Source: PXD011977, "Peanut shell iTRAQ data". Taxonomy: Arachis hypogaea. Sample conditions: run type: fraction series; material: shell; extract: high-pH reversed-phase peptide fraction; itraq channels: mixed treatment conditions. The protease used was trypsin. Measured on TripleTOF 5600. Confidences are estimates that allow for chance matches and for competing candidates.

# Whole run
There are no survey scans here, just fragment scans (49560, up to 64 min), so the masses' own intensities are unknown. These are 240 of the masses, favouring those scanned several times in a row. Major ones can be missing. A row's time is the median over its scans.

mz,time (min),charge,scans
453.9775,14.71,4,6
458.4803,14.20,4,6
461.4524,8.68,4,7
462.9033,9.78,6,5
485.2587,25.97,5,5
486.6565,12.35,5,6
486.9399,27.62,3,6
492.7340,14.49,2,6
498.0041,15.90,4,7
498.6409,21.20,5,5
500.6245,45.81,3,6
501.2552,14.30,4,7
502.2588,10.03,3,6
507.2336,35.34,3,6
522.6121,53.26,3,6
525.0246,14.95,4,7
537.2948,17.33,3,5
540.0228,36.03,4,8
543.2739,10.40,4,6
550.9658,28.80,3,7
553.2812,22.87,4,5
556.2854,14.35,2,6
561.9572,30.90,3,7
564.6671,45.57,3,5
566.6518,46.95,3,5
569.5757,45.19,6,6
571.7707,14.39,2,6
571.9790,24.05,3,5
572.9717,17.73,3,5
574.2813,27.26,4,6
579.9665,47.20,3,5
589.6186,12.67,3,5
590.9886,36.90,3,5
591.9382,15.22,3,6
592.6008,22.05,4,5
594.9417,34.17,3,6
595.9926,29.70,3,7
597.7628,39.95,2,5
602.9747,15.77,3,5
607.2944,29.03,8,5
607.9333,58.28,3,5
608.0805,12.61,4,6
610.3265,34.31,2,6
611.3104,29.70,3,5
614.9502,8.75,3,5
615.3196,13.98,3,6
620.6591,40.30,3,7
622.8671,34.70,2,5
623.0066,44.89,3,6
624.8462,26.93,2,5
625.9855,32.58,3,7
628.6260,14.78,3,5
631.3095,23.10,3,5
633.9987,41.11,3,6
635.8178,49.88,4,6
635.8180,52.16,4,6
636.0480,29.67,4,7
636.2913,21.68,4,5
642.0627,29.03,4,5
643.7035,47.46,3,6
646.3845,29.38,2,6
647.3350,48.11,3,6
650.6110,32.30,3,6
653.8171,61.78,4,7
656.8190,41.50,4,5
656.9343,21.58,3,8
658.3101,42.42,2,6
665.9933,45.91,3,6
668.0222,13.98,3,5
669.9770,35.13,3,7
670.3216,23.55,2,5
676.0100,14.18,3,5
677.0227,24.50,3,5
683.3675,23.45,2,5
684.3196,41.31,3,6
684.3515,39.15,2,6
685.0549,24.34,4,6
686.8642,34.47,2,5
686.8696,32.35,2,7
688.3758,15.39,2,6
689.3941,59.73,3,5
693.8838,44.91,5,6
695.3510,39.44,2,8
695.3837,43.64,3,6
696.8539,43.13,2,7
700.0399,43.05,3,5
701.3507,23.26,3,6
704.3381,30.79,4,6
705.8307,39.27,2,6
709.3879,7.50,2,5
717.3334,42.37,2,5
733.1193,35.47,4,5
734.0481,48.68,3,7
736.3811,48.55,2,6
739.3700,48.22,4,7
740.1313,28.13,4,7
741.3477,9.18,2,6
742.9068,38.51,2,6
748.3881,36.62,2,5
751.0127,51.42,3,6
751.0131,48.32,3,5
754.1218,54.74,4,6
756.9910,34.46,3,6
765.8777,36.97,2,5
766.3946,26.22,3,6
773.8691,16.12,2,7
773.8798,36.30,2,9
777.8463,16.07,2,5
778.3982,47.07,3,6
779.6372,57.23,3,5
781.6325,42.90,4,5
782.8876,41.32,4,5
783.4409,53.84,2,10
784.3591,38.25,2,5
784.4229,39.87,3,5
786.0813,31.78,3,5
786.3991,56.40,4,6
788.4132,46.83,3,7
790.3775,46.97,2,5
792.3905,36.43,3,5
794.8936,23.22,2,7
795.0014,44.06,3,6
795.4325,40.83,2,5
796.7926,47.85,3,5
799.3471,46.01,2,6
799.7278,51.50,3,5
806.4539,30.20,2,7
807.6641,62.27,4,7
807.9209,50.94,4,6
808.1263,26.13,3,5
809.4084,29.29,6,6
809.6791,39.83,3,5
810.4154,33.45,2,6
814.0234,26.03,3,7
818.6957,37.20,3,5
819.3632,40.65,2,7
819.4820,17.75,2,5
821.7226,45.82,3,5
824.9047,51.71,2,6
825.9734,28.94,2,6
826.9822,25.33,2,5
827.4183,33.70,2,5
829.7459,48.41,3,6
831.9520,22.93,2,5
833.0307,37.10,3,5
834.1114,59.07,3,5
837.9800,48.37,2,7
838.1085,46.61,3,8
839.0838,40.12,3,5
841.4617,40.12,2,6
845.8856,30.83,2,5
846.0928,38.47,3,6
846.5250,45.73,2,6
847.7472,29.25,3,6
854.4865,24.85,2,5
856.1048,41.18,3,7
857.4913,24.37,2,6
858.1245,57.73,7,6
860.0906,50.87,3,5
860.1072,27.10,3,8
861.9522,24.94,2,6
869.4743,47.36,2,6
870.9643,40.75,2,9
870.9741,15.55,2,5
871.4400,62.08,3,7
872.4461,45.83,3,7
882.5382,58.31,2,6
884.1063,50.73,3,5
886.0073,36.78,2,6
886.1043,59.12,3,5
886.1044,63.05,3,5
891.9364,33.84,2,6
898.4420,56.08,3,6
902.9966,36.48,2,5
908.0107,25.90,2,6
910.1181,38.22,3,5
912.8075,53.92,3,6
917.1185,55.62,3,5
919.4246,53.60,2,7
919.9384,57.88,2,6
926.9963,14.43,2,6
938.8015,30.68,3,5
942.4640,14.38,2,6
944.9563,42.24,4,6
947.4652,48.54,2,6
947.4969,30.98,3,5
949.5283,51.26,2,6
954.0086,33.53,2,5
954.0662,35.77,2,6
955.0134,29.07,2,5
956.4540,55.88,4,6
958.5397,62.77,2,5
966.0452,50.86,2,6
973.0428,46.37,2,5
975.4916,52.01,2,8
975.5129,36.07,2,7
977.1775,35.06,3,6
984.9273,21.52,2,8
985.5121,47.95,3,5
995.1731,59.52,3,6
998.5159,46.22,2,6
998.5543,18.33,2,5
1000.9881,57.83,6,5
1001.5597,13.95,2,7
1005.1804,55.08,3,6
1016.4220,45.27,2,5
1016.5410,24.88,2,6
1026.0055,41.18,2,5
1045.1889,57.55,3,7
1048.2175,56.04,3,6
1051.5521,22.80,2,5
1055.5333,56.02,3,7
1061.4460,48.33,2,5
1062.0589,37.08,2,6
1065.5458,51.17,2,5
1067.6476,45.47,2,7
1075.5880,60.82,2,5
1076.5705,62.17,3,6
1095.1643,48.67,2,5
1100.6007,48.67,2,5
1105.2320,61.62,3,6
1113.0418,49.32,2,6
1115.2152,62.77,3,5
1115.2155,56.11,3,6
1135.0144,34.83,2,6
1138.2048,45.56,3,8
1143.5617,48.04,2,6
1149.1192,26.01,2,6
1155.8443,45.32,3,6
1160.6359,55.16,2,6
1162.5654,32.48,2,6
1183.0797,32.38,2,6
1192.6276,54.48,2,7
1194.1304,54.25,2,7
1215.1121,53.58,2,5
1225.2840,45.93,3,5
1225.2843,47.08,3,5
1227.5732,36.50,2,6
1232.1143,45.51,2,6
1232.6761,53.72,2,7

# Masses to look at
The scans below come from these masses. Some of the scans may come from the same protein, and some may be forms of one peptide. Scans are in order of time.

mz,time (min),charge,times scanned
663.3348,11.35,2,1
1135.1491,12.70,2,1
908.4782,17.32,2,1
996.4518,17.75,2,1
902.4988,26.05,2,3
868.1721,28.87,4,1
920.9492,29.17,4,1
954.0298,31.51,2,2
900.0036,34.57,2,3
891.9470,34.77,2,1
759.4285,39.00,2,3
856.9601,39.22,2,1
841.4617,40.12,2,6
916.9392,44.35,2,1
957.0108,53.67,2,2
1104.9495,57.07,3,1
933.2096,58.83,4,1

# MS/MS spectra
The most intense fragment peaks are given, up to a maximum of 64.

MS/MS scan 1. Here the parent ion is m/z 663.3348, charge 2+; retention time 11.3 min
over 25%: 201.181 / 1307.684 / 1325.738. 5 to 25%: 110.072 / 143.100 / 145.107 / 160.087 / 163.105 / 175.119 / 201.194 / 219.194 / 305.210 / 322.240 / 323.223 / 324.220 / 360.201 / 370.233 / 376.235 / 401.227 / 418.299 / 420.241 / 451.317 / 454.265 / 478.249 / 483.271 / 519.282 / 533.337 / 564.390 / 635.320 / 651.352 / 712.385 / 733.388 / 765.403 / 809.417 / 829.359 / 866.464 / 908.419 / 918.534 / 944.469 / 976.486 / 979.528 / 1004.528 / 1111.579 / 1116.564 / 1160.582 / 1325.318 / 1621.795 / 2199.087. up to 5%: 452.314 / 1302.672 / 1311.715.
Fragment annotation: no ion series assigned
Top candidate: not identified

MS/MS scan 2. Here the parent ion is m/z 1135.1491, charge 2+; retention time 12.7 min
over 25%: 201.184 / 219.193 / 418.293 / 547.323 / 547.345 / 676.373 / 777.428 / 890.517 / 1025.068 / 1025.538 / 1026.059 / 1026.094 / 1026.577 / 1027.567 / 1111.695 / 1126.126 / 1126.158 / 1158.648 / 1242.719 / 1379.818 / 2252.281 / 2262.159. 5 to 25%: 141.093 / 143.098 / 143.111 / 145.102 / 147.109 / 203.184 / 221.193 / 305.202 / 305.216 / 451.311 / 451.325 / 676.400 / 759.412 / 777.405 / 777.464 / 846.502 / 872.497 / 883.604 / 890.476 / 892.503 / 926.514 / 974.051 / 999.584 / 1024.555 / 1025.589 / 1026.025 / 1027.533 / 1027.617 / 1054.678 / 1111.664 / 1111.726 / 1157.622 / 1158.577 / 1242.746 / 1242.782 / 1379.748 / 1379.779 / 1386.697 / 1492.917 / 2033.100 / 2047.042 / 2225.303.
Fragment annotation:
tag ion	305.216
b1+	418.293
y1+	451.325
b2+	547.345
b3+	676.373
b4-H2O+	759.412
b4+	777.428
b5-H2O+	872.497
y2+	883.604
b5+	890.517
y11++	926.514
a6+	999.584
b6+	1027.567
y4+	1054.678
y5+	1111.695
prec-H2O++	1126.158
b7+	1158.648
y6+	1242.746
y7+	1379.818
b10+	1386.697
y8+	1492.917
Top candidate: (+304.21)-IEETLHMGGNK(+304.21)K(+304.21)
Conf.: 99%

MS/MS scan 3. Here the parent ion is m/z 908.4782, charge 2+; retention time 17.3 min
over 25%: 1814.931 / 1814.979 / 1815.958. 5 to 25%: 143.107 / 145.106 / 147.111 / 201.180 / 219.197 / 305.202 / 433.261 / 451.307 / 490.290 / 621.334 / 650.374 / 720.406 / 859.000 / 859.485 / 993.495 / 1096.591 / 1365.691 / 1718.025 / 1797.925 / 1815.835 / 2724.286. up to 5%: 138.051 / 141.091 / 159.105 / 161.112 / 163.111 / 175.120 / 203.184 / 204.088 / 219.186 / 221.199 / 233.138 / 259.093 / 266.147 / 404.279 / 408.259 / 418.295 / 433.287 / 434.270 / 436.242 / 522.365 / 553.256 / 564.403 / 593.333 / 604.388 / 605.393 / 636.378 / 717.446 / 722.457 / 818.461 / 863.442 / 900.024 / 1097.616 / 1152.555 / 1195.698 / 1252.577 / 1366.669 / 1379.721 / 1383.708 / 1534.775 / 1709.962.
Fragment annotation:
b1+	433.261
b1+ iso1	434.270
y1+	451.307
b2+	490.290
y2+	564.403
a3+	593.333
b3+	621.334
b4+	720.406
b7+	993.495
y7+	1096.591
y8+	1195.698
b9+	1252.577
b10+	1365.691
y10-NH3+	1366.669
y10+	1383.708
Top candidate: (+304.21)-QGMVGSEMQLK(+304.21)
Conf.: 90%

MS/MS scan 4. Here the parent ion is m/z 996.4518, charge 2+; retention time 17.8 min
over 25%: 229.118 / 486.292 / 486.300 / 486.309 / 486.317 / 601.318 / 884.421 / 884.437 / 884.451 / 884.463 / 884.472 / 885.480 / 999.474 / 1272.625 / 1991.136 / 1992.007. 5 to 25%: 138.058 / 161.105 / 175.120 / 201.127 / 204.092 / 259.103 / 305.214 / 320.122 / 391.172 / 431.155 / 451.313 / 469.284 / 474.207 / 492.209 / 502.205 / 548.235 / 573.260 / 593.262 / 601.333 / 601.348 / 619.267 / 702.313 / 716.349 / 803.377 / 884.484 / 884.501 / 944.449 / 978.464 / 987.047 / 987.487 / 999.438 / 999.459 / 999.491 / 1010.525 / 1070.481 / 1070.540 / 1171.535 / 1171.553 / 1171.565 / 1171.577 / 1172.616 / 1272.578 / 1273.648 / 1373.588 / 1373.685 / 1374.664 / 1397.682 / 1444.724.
Fragment annotation:
y1+	175.120
a2+	201.127
b2+	229.118
int. FGD	320.122
y4-NH3+	469.284
y4+	486.300
b5+	548.235
y5+	601.333
b6+	619.267
b7-H2O+	702.313
y6+	716.349
b8-H2O+	803.377
y8+	884.451
prec-H2O++	987.487
y9+	999.474
y10+	1070.540
y11+	1171.553
y12+	1272.625
y12+ iso1	1273.648
b14-H2O+	1373.588
y13+	1373.685
y14+	1444.724
Top candidate: VEFGDATTTADPADDPTIR
Conf.: 99%

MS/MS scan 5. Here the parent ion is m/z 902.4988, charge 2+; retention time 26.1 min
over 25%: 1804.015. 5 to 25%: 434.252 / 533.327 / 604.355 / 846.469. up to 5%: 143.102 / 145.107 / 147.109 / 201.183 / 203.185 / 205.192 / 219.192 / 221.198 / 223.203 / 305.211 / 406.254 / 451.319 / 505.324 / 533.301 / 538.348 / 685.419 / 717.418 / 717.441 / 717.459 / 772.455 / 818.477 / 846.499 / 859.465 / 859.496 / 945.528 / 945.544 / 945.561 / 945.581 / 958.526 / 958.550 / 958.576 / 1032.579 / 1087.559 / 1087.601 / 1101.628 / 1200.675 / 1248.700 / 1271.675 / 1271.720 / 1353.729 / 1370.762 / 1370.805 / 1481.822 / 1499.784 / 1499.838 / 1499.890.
Fragment annotation:
tag ion	305.211
a1+	406.254
b1+	434.252
y1+	451.319
a2+	505.324
b2+	533.327
y2+	538.348
b3+	604.355
y3+	685.419
b4+	717.441
y4+	772.455
b5+	846.499
y5+	859.496
b6+	945.561
y6+	958.550
b7+	1032.579
y7+	1087.601
b8-H2O+	1101.628
y8+	1200.675
b9-H2O+	1248.700
y9+	1271.720
b10+	1353.729
y10+	1370.762
prec+	1804.015
Top candidate: (+304.21)-EVALEVSSFSK(+304.21)
Conf.: 95%

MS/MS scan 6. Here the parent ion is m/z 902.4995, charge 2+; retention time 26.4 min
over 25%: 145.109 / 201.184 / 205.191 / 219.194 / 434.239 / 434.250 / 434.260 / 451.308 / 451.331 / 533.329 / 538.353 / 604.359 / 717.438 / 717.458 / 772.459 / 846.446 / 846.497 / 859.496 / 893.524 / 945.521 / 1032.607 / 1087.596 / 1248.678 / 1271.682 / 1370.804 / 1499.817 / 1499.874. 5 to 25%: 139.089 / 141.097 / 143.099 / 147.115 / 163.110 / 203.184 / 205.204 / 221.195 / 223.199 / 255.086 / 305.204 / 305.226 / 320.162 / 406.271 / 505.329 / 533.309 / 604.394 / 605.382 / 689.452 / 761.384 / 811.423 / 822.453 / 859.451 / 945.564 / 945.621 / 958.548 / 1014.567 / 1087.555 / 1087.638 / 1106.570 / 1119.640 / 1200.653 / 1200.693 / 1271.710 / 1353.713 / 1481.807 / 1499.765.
The same precursor as scan 5 and at about the same time. Recurring here: that scan's y1+, y2+, y4+, y5+, y6+, y7+, y8+ and y9+.
Fragment annotation:
a1+	406.271
b1+	434.260
y1+	451.308
a2+	505.329
b2+	533.329
y2+	538.353
b3+	604.359
a4+	689.452
b4+	717.438
y4+	772.459
b5+	846.497
y5+	859.496
prec-H2O++	893.524
b6+	945.564
y6+	958.548
b7-H2O+	1014.567
b7+	1032.607
y7+	1087.596
b8+	1119.640
y8+	1200.693
b9-H2O+	1248.678
y9+	1271.710
b10+	1353.713
y10+	1370.804
Top candidate: (+304.21)-EVALEVSSFSK(+304.21)
Conf.: 95%

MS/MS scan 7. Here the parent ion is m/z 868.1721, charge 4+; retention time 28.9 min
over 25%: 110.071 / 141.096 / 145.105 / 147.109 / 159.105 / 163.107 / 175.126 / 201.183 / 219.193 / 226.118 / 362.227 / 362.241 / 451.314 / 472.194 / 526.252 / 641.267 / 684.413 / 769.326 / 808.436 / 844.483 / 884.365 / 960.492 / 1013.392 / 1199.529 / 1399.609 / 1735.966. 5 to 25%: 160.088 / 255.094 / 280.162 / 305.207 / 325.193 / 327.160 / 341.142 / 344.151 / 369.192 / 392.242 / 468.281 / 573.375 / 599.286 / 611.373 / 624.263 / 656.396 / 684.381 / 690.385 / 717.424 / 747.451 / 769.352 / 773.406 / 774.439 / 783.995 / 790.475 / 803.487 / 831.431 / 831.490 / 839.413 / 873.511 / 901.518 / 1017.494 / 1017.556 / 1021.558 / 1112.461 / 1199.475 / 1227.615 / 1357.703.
Fragment annotation:
int. PGA	226.118
tag ion	305.207
int. EGPG	341.142
b1+	362.227
int. VEDQ	472.194
y4+	526.252
int. PPQFE	599.286
y5-NH3+	624.263
y5+	641.267
a4+	656.396
b4+	684.413
y6+	769.326
b5+	831.490
int. PGADAK(+304.21)	844.483
y7+	884.365
b6+	960.492
y8+	1013.392
b7+	1017.556
y15++	1021.558
y9+	1112.461
y10+	1199.475
b11+	1357.703
y12+	1399.609
Top candidate: (+304.21)-GPPQFEGPGADAK(+304.21)PISLSVEDQDYMGR
Conf.: 99%

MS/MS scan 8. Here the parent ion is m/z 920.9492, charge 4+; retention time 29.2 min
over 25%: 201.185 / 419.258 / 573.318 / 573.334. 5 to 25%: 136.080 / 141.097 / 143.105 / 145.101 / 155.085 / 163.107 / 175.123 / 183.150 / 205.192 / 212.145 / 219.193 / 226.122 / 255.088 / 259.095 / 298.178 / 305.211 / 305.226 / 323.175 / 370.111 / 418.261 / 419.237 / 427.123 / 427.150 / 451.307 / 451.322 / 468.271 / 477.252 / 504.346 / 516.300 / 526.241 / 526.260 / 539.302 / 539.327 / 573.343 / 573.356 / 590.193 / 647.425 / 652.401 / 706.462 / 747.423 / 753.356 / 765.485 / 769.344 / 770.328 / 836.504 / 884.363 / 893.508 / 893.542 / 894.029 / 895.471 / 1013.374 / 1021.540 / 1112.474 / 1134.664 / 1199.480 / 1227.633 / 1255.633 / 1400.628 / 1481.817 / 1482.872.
Against scan 7, this peptide measures about 211.11 Da heavier. Shared peaks include scan 7's y4+, y6+, y7+, y8+, y9+, y10+ and y15++. Shifted by that mass: that scan's b1+ to 573.334 (b3+ here).
Fragment annotation:
y1+	175.123
int. PGA	226.122
int. PIS	298.178
tag ion	305.211
int. PPQ	323.175
b1+	419.258
int. PGPPQ	477.252
b2+	516.300
y4+	526.241
b3+	573.334
b4-H2O+	652.401
y6+	769.344
y7+	884.363
b6+	895.471
y8+	1013.374
y15++	1021.540
y9+	1112.474
y10+	1199.480
prec+++	1227.633
y21++	1255.633
Top candidate: (+304.21)-NPGPPQFEGPGADAK(+304.21)PISLSVEDQDYMGR
Conf.: 90%

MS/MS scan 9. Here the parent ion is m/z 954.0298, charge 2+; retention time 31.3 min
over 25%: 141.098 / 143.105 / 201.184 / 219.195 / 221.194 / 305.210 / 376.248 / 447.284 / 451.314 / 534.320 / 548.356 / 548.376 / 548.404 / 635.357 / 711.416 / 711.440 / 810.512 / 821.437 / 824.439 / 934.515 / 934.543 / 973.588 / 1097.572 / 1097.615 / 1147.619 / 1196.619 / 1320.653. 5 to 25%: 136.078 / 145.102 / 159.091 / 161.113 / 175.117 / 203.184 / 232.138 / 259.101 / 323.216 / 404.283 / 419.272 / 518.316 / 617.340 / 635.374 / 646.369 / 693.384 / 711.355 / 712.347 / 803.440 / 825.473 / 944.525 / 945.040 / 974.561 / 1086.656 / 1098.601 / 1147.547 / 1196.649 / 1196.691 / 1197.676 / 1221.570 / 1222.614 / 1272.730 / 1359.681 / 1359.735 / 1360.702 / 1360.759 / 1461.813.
Fragment annotation:
imm(Y)	136.078
imm(W)	159.091
tag ion	305.210
b1+	376.248
b2+	447.284
y1+	451.314
b3+	534.320
y2+	548.376
b4-H2O+	617.340
b4+	635.374
y3+	711.440
b5-H2O+	803.440
y4+	810.512
b5+	821.437
b6+	934.543
prec-H2O++	945.040
y5+	973.588
y6+	1086.656
b7+	1097.572
b8+	1196.649
y7+	1272.730
b9+	1359.735
b9+ iso1	1360.759
Top candidate: (+304.21)-AASTWLYVYPK(+304.21)
Conf.: 99%

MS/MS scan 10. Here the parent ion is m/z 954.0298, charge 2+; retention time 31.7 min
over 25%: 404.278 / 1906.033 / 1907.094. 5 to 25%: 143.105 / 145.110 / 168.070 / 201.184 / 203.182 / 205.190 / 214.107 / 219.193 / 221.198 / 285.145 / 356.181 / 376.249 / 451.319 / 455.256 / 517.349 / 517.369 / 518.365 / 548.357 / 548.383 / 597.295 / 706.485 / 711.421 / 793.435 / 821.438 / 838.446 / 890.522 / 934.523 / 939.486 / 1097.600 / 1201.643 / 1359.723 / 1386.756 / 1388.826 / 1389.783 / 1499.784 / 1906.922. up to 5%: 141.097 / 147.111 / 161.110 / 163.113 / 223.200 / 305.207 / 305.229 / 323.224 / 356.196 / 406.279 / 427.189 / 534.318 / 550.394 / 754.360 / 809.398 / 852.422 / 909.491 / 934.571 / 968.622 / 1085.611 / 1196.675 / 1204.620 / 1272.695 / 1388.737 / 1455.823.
Same precursor as scan 9 and at about the same time. Recurring here: that scan's b1+, b3+, b5+, b6+, b8+, b9+, y1+ and y2+.
Fragment annotation:
tag ion	305.207
b1+	376.249
y1+	451.319
b3+	534.318
y2+	548.383
y3+	711.421
b5+	821.438
b6+	934.523
b7+	1097.600
b8+	1196.675
y7+	1272.695
b9+	1359.723
prec+	1907.094
Top candidate: (+304.21)-AASTWLYVYPK(+304.21)
Conf.: 90%

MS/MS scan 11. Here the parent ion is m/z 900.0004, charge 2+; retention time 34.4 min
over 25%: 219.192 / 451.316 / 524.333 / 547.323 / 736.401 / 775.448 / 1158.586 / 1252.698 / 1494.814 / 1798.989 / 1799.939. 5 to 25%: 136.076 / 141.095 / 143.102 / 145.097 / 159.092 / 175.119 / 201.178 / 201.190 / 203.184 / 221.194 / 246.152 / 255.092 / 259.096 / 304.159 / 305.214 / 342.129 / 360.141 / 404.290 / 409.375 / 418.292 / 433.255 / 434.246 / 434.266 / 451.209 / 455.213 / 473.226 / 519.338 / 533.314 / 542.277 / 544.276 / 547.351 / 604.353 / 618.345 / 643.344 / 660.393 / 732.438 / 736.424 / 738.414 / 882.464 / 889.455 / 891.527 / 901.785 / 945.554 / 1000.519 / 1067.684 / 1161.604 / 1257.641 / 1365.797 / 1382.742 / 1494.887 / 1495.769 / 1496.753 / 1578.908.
Fragment annotation:
tag ion	305.214
b1+	434.246
y1+	451.316
a2+	519.338
b2+	547.351
y8-NH3++	618.345
prec-NH3++	891.527
y8+	1252.698
y9+	1365.797
Top candidate: (+304.21)-ELPEDLFTVK(+304.21)
Conf.: 90%

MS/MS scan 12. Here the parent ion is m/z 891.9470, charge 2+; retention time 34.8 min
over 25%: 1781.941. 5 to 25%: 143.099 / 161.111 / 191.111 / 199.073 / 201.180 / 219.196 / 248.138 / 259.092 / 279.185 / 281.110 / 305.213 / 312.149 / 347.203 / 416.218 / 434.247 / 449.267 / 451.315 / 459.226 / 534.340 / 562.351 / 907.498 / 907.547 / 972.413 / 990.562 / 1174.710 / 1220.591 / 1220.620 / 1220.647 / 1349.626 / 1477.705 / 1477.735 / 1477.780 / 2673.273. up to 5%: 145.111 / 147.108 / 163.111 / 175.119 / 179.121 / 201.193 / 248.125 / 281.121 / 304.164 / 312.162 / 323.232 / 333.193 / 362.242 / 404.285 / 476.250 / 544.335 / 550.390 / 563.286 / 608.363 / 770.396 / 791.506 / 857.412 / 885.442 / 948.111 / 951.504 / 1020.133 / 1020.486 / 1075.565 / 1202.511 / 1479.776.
Fragment annotation:
y1+	175.119
tag ion	305.213
y3+	347.203
b1+	434.247
y4-NH3+	459.226
y4+	476.250
y13+	1349.626
Top candidate: (+304.21)-EMLAGAALMDEATR
Conf.: 90%

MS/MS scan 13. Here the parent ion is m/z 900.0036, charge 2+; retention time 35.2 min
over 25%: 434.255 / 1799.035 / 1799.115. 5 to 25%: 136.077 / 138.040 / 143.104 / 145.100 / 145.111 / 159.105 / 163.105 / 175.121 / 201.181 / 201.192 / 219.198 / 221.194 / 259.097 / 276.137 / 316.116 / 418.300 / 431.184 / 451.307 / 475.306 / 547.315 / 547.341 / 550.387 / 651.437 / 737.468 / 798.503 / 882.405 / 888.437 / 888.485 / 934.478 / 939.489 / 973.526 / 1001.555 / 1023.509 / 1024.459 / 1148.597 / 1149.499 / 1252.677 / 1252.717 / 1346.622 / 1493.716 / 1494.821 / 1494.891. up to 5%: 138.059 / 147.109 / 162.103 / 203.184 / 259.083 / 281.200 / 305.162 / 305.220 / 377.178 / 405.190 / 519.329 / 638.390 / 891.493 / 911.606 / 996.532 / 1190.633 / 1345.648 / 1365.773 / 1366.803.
The same precursor as scan 11. Shared peaks include that scan's b1+, b2+, y1+, y8+ and y9+.
Fragment annotation:
b1+	434.255
y1+	451.307
a2+	519.329
b2+	547.341
y2+	550.387
y3+	651.437
y4+	798.503
b5+	888.485
prec-NH3++	891.493
y5+	911.606
b6+	1001.555
b7+	1148.597
y8+	1252.717
y9+	1365.773
prec+	1799.035
Top candidate: (+304.21)-ELPEDLFTVK(+304.21)
Conf.: 99%

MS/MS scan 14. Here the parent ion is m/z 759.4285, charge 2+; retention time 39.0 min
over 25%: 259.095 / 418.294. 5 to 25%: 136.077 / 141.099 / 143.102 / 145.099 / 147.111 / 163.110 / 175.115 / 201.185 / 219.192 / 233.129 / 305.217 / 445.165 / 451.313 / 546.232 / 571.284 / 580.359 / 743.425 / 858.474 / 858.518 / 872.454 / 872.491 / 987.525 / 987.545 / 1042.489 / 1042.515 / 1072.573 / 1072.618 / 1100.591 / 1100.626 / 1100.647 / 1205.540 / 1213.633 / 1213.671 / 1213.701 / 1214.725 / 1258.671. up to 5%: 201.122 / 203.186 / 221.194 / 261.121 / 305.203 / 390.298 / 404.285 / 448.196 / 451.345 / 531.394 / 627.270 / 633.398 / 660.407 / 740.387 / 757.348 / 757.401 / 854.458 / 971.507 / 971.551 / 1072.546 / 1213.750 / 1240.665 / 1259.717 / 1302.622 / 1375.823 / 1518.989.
Fragment annotation:
y1+	175.115
tag ion	305.217
a1+	390.298
b1+	418.294
b2+	531.394
b3+	660.407
y7+	858.474
y8+	987.525
y9+	1100.591
b8+	1214.725
Top candidate: (+304.21)-LLELQAELER
Conf.: 85%
Not ruled out: (+304.21)-LEIMFEK(+304.21), 5%
The evidence is split between these peptides.

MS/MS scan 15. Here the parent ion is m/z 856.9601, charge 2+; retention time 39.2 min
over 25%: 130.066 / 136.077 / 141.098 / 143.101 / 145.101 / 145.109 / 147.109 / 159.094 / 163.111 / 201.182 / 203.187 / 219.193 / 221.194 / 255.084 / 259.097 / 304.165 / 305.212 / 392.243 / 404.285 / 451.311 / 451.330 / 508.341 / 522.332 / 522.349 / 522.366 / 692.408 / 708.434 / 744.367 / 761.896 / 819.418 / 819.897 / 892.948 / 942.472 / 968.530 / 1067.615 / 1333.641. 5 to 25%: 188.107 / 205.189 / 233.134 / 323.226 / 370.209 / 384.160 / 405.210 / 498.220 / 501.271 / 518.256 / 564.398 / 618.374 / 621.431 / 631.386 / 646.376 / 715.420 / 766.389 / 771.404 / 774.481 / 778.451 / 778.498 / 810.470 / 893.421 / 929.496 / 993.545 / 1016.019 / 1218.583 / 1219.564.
Fragment annotation:
imm(Y)	136.077
tag ion	305.212
b3+	405.210
y1+	451.311
y2+	508.341
y3+	621.431
b5+	646.376
y4+	708.434
y6+	968.530
y7+	1067.615
Top candidate: YLQQLVMESLGK(+304.21)
Conf.: 99%

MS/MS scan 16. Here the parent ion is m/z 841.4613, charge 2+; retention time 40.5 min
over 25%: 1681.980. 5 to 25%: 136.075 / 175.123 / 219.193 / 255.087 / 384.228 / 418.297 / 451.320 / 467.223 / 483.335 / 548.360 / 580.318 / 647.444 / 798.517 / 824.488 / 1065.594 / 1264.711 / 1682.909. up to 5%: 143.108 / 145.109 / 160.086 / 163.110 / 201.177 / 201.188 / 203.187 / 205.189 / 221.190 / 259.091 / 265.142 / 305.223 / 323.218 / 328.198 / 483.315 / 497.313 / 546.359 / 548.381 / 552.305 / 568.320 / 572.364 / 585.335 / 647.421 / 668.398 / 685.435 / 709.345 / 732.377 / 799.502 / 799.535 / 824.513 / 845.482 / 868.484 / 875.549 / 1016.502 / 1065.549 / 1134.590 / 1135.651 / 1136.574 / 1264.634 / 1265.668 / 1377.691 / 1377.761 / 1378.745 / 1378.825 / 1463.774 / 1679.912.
Fragment annotation:
imm(Y)	136.075
y1+	175.123
b1+	418.297
b2+	546.359
y5-NH3+	568.320
y5+	585.335
y6+	732.377
y7+	845.482
y9+	1065.594
y10+	1136.574
y11+	1264.634
Top candidate: (+304.21)-LQAGYLFPEIAR
Conf.: 90%

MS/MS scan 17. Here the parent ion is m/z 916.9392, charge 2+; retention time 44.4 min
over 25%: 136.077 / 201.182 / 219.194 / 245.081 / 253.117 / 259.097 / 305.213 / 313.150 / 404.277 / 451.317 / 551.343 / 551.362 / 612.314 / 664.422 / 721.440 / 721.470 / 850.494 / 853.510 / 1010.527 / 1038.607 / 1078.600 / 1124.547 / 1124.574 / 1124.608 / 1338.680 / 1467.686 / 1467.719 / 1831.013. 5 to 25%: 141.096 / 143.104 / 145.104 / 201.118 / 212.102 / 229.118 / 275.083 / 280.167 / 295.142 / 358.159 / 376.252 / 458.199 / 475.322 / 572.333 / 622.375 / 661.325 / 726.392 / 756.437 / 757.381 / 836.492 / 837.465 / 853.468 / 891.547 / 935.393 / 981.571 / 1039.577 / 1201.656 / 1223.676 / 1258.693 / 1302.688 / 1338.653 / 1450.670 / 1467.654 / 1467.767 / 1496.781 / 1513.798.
Fragment annotation:
imm(Y)	136.077
y2+	253.117
tag ion	305.213
int. DEL	358.159
b1+	404.277
b2+	551.343
b3+	664.422
b4+	721.470
b5+	850.494
b6+	1010.527
b7+	1124.574
b8+	1223.676
b9+	1338.680
b10-NH3+	1450.670
b10+	1467.719
Top candidate: (+304.21)-VFLGEC(+57.02)NVDELYA
Conf.: 99%

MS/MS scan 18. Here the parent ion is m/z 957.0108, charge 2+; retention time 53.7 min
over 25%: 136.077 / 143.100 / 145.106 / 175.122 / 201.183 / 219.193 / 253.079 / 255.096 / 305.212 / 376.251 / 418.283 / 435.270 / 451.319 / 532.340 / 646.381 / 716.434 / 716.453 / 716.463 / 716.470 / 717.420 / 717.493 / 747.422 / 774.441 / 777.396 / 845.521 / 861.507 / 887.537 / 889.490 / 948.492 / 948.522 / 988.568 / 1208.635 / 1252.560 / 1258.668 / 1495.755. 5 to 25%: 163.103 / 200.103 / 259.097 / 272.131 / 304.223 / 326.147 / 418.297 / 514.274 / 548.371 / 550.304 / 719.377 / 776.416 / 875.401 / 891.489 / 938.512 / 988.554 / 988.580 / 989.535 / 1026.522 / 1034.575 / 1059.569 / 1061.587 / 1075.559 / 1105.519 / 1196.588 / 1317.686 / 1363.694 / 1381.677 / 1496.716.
Fragment annotation:
y1+	175.122
tag ion	305.212
b1+	418.297
y3+	435.270
b2+	532.340
y4+	550.304
b3+	646.381
b4+	717.420
b5+	774.441
b6+	887.537
prec-NH3++	948.522
y8+	1026.522
b7+	1034.575
y12-H2O+	1363.694
y13+	1495.755
Top candidate: (+304.21)-LNNAGIFTVEDFLR
Conf.: 99%

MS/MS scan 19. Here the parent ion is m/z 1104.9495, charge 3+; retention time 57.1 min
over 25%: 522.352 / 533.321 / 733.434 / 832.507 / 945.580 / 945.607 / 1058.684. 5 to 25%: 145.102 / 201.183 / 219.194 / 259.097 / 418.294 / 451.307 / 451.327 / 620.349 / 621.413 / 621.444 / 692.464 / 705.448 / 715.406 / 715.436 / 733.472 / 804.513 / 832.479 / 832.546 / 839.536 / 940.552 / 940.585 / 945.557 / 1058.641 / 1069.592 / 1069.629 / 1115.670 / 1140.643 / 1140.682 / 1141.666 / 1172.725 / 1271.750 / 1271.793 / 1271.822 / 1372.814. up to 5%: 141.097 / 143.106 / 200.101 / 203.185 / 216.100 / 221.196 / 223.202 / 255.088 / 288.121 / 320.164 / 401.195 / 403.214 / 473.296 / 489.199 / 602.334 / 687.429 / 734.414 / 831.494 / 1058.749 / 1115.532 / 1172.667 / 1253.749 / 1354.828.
Fragment annotation:
int. AQ	200.101
int. NT	216.100
int. TDA	288.121
int. TFA	320.164
b1+	418.294
y1+	451.327
y2+	522.352
b2+	533.321
b3-H2O+	602.334
b3+	620.349
y3+	621.413
y4+	692.464
a4+	705.448
b4-H2O+	715.436
b4+	733.434
a5+	804.513
b5+	832.507
y5+	839.536
y6+	940.585
b6+	945.580
b7+	1058.684
y7+	1069.629
b8+	1115.670
y8+	1140.643
b9+	1172.725
y9+	1253.749
b10+	1271.793
b11-H2O+	1354.828
b11+	1372.814
Top candidate: (+304.21)-LDSLVIIGGVTSNTDAAQLAETFAVAK(+304.21)
Conf.: 99%

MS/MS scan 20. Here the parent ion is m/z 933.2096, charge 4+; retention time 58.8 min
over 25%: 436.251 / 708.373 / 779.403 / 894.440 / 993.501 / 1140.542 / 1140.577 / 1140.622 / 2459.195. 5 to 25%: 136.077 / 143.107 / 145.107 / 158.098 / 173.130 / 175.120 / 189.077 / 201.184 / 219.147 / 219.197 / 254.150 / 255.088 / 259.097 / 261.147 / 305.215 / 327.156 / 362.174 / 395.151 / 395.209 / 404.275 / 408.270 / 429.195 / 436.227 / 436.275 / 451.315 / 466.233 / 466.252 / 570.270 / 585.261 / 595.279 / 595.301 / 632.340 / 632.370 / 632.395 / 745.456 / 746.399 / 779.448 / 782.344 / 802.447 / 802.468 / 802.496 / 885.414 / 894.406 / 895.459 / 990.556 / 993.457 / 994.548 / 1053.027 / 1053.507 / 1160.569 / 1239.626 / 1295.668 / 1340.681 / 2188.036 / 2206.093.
Fragment annotation:
imm(Y)	136.077
y1-NH3+	158.098
y1+	175.120
tag ion	305.215
int. FVD	362.174
y3+	395.209
a1+	408.270
int. DAIE	429.195
b1+	436.251
y4+	466.233
y5+	595.279
b3+	632.370
y6+	708.373
b4+	745.456
y7+	779.403
b5+	802.468
y8+	894.440
y8+ iso1	895.459
b7+	990.556
y9+	993.501
b17++	1053.027
y10+	1140.577
b22++	1295.668
y12+	1340.681
b18-H2O+	2188.036
b18+	2206.093
b21-H2O+	2459.195
Top candidate: (+304.21)-MPVLGMGTSVEN(+0.98)RPSNETLASIFVDAIEAGYR
Conf.: 50%
Not ruled out: (+304.21)-MPVLGMGTSVENRPSN(+0.98)ETLASIFVDAIEAGYR, 40%
These differ only in where the modification sits.

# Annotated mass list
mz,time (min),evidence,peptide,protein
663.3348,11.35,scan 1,no label,-
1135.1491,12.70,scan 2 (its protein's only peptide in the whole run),(+304.21)-IEETLHMGGNK(+304.21)K(+304.21),Uncharacterized protein (A0A445CSM1) (rests on one peptide)
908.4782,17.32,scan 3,(+304.21)-QGMVGSEMQLK(+304.21),BAHD acyltransferase (A0A444ZS56)
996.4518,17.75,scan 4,VEFGDATTTADPADDPTIR,PFP-ALPHA
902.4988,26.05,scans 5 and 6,(+304.21)-EVALEVSSFSK(+304.21),Aminotransferase class I/classII large domain-containing protein (A0A445E7W0)
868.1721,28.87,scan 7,(+304.21)-GPPQFEGPGADAK(+304.21)PISLSVEDQDYMGR,PFP-ALPHA
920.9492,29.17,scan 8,(+304.21)-NPGPPQFEGPGADAK(+304.21)PISLSVEDQDYMGR,PFP-ALPHA
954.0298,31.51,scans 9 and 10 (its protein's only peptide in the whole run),(+304.21)-AASTWLYVYPK(+304.21),Beta-glucosidase (A0A444X9J0) (rests on one peptide)
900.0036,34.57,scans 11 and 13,(+304.21)-ELPEDLFTVK(+304.21),Arf-GAP domain-containing protein (A0A445D2X9)
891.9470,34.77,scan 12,(+304.21)-EMLAGAALMDEATR,Glucose-6-phosphate isomerase (A0A445BTQ1)
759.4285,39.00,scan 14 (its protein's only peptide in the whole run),(+304.21)-LLELQAELER,"Transposase, Ptta/En/Spm, plant (A0A444Z2M3) (rests on one peptide)"
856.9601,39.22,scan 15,YLQQLVMESLGK(+304.21),Glucose-6-phosphate isomerase (A0A445BTQ1)
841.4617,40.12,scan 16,(+304.21)-LQAGYLFPEIAR,Aminotransferase class I/classII large domain-containing protein (A0A445E7W0)
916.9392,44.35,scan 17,(+304.21)-VFLGEC(+57.02)NVDELYA,Glucose-6-phosphate isomerase (A0A445BTQ1)
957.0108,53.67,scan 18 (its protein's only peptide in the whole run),(+304.21)-LNNAGIFTVEDFLR,Calmodulin-binding protein 60 B (A0A445AV84) (rests on one peptide)
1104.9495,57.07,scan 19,(+304.21)-LDSLVIIGGVTSNTDAAQLAETFAVAK(+304.21),a variant or close relative of PFP-ALPHA
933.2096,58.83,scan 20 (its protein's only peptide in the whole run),(+304.21)-MPVLGMGTSVEN(+0.98)RPSNETLASIFVDAIEAGYR (site uncertain),NADP-dependent oxidoreductase domain-containing protein (A0A445D194) (rests on one peptide)

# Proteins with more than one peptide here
- Scans 4, 7, 8 and 19: 4 peptides of Pyrophosphate--fructose 6-phosphate 1-phosphotransferase subunit alpha (PFP-ALPHA, A0A445B0R4) or of its close relatives.
- Scans 5, 6 and 16: 2 peptides of Aminotransferase class I/classII large domain-containing protein (Ahy_A02g005786, A0A445E7W0). These scans cover residues 257-268 and 484-494 of its 656 residues.
- Scans 12, 15 and 17: 3 peptides of Glucose-6-phosphate isomerase (Ahy_A08g038524, A0A445BTQ1). These scans cover residues 877-890, 933-944 and 1149-1161 of its 1161 residues.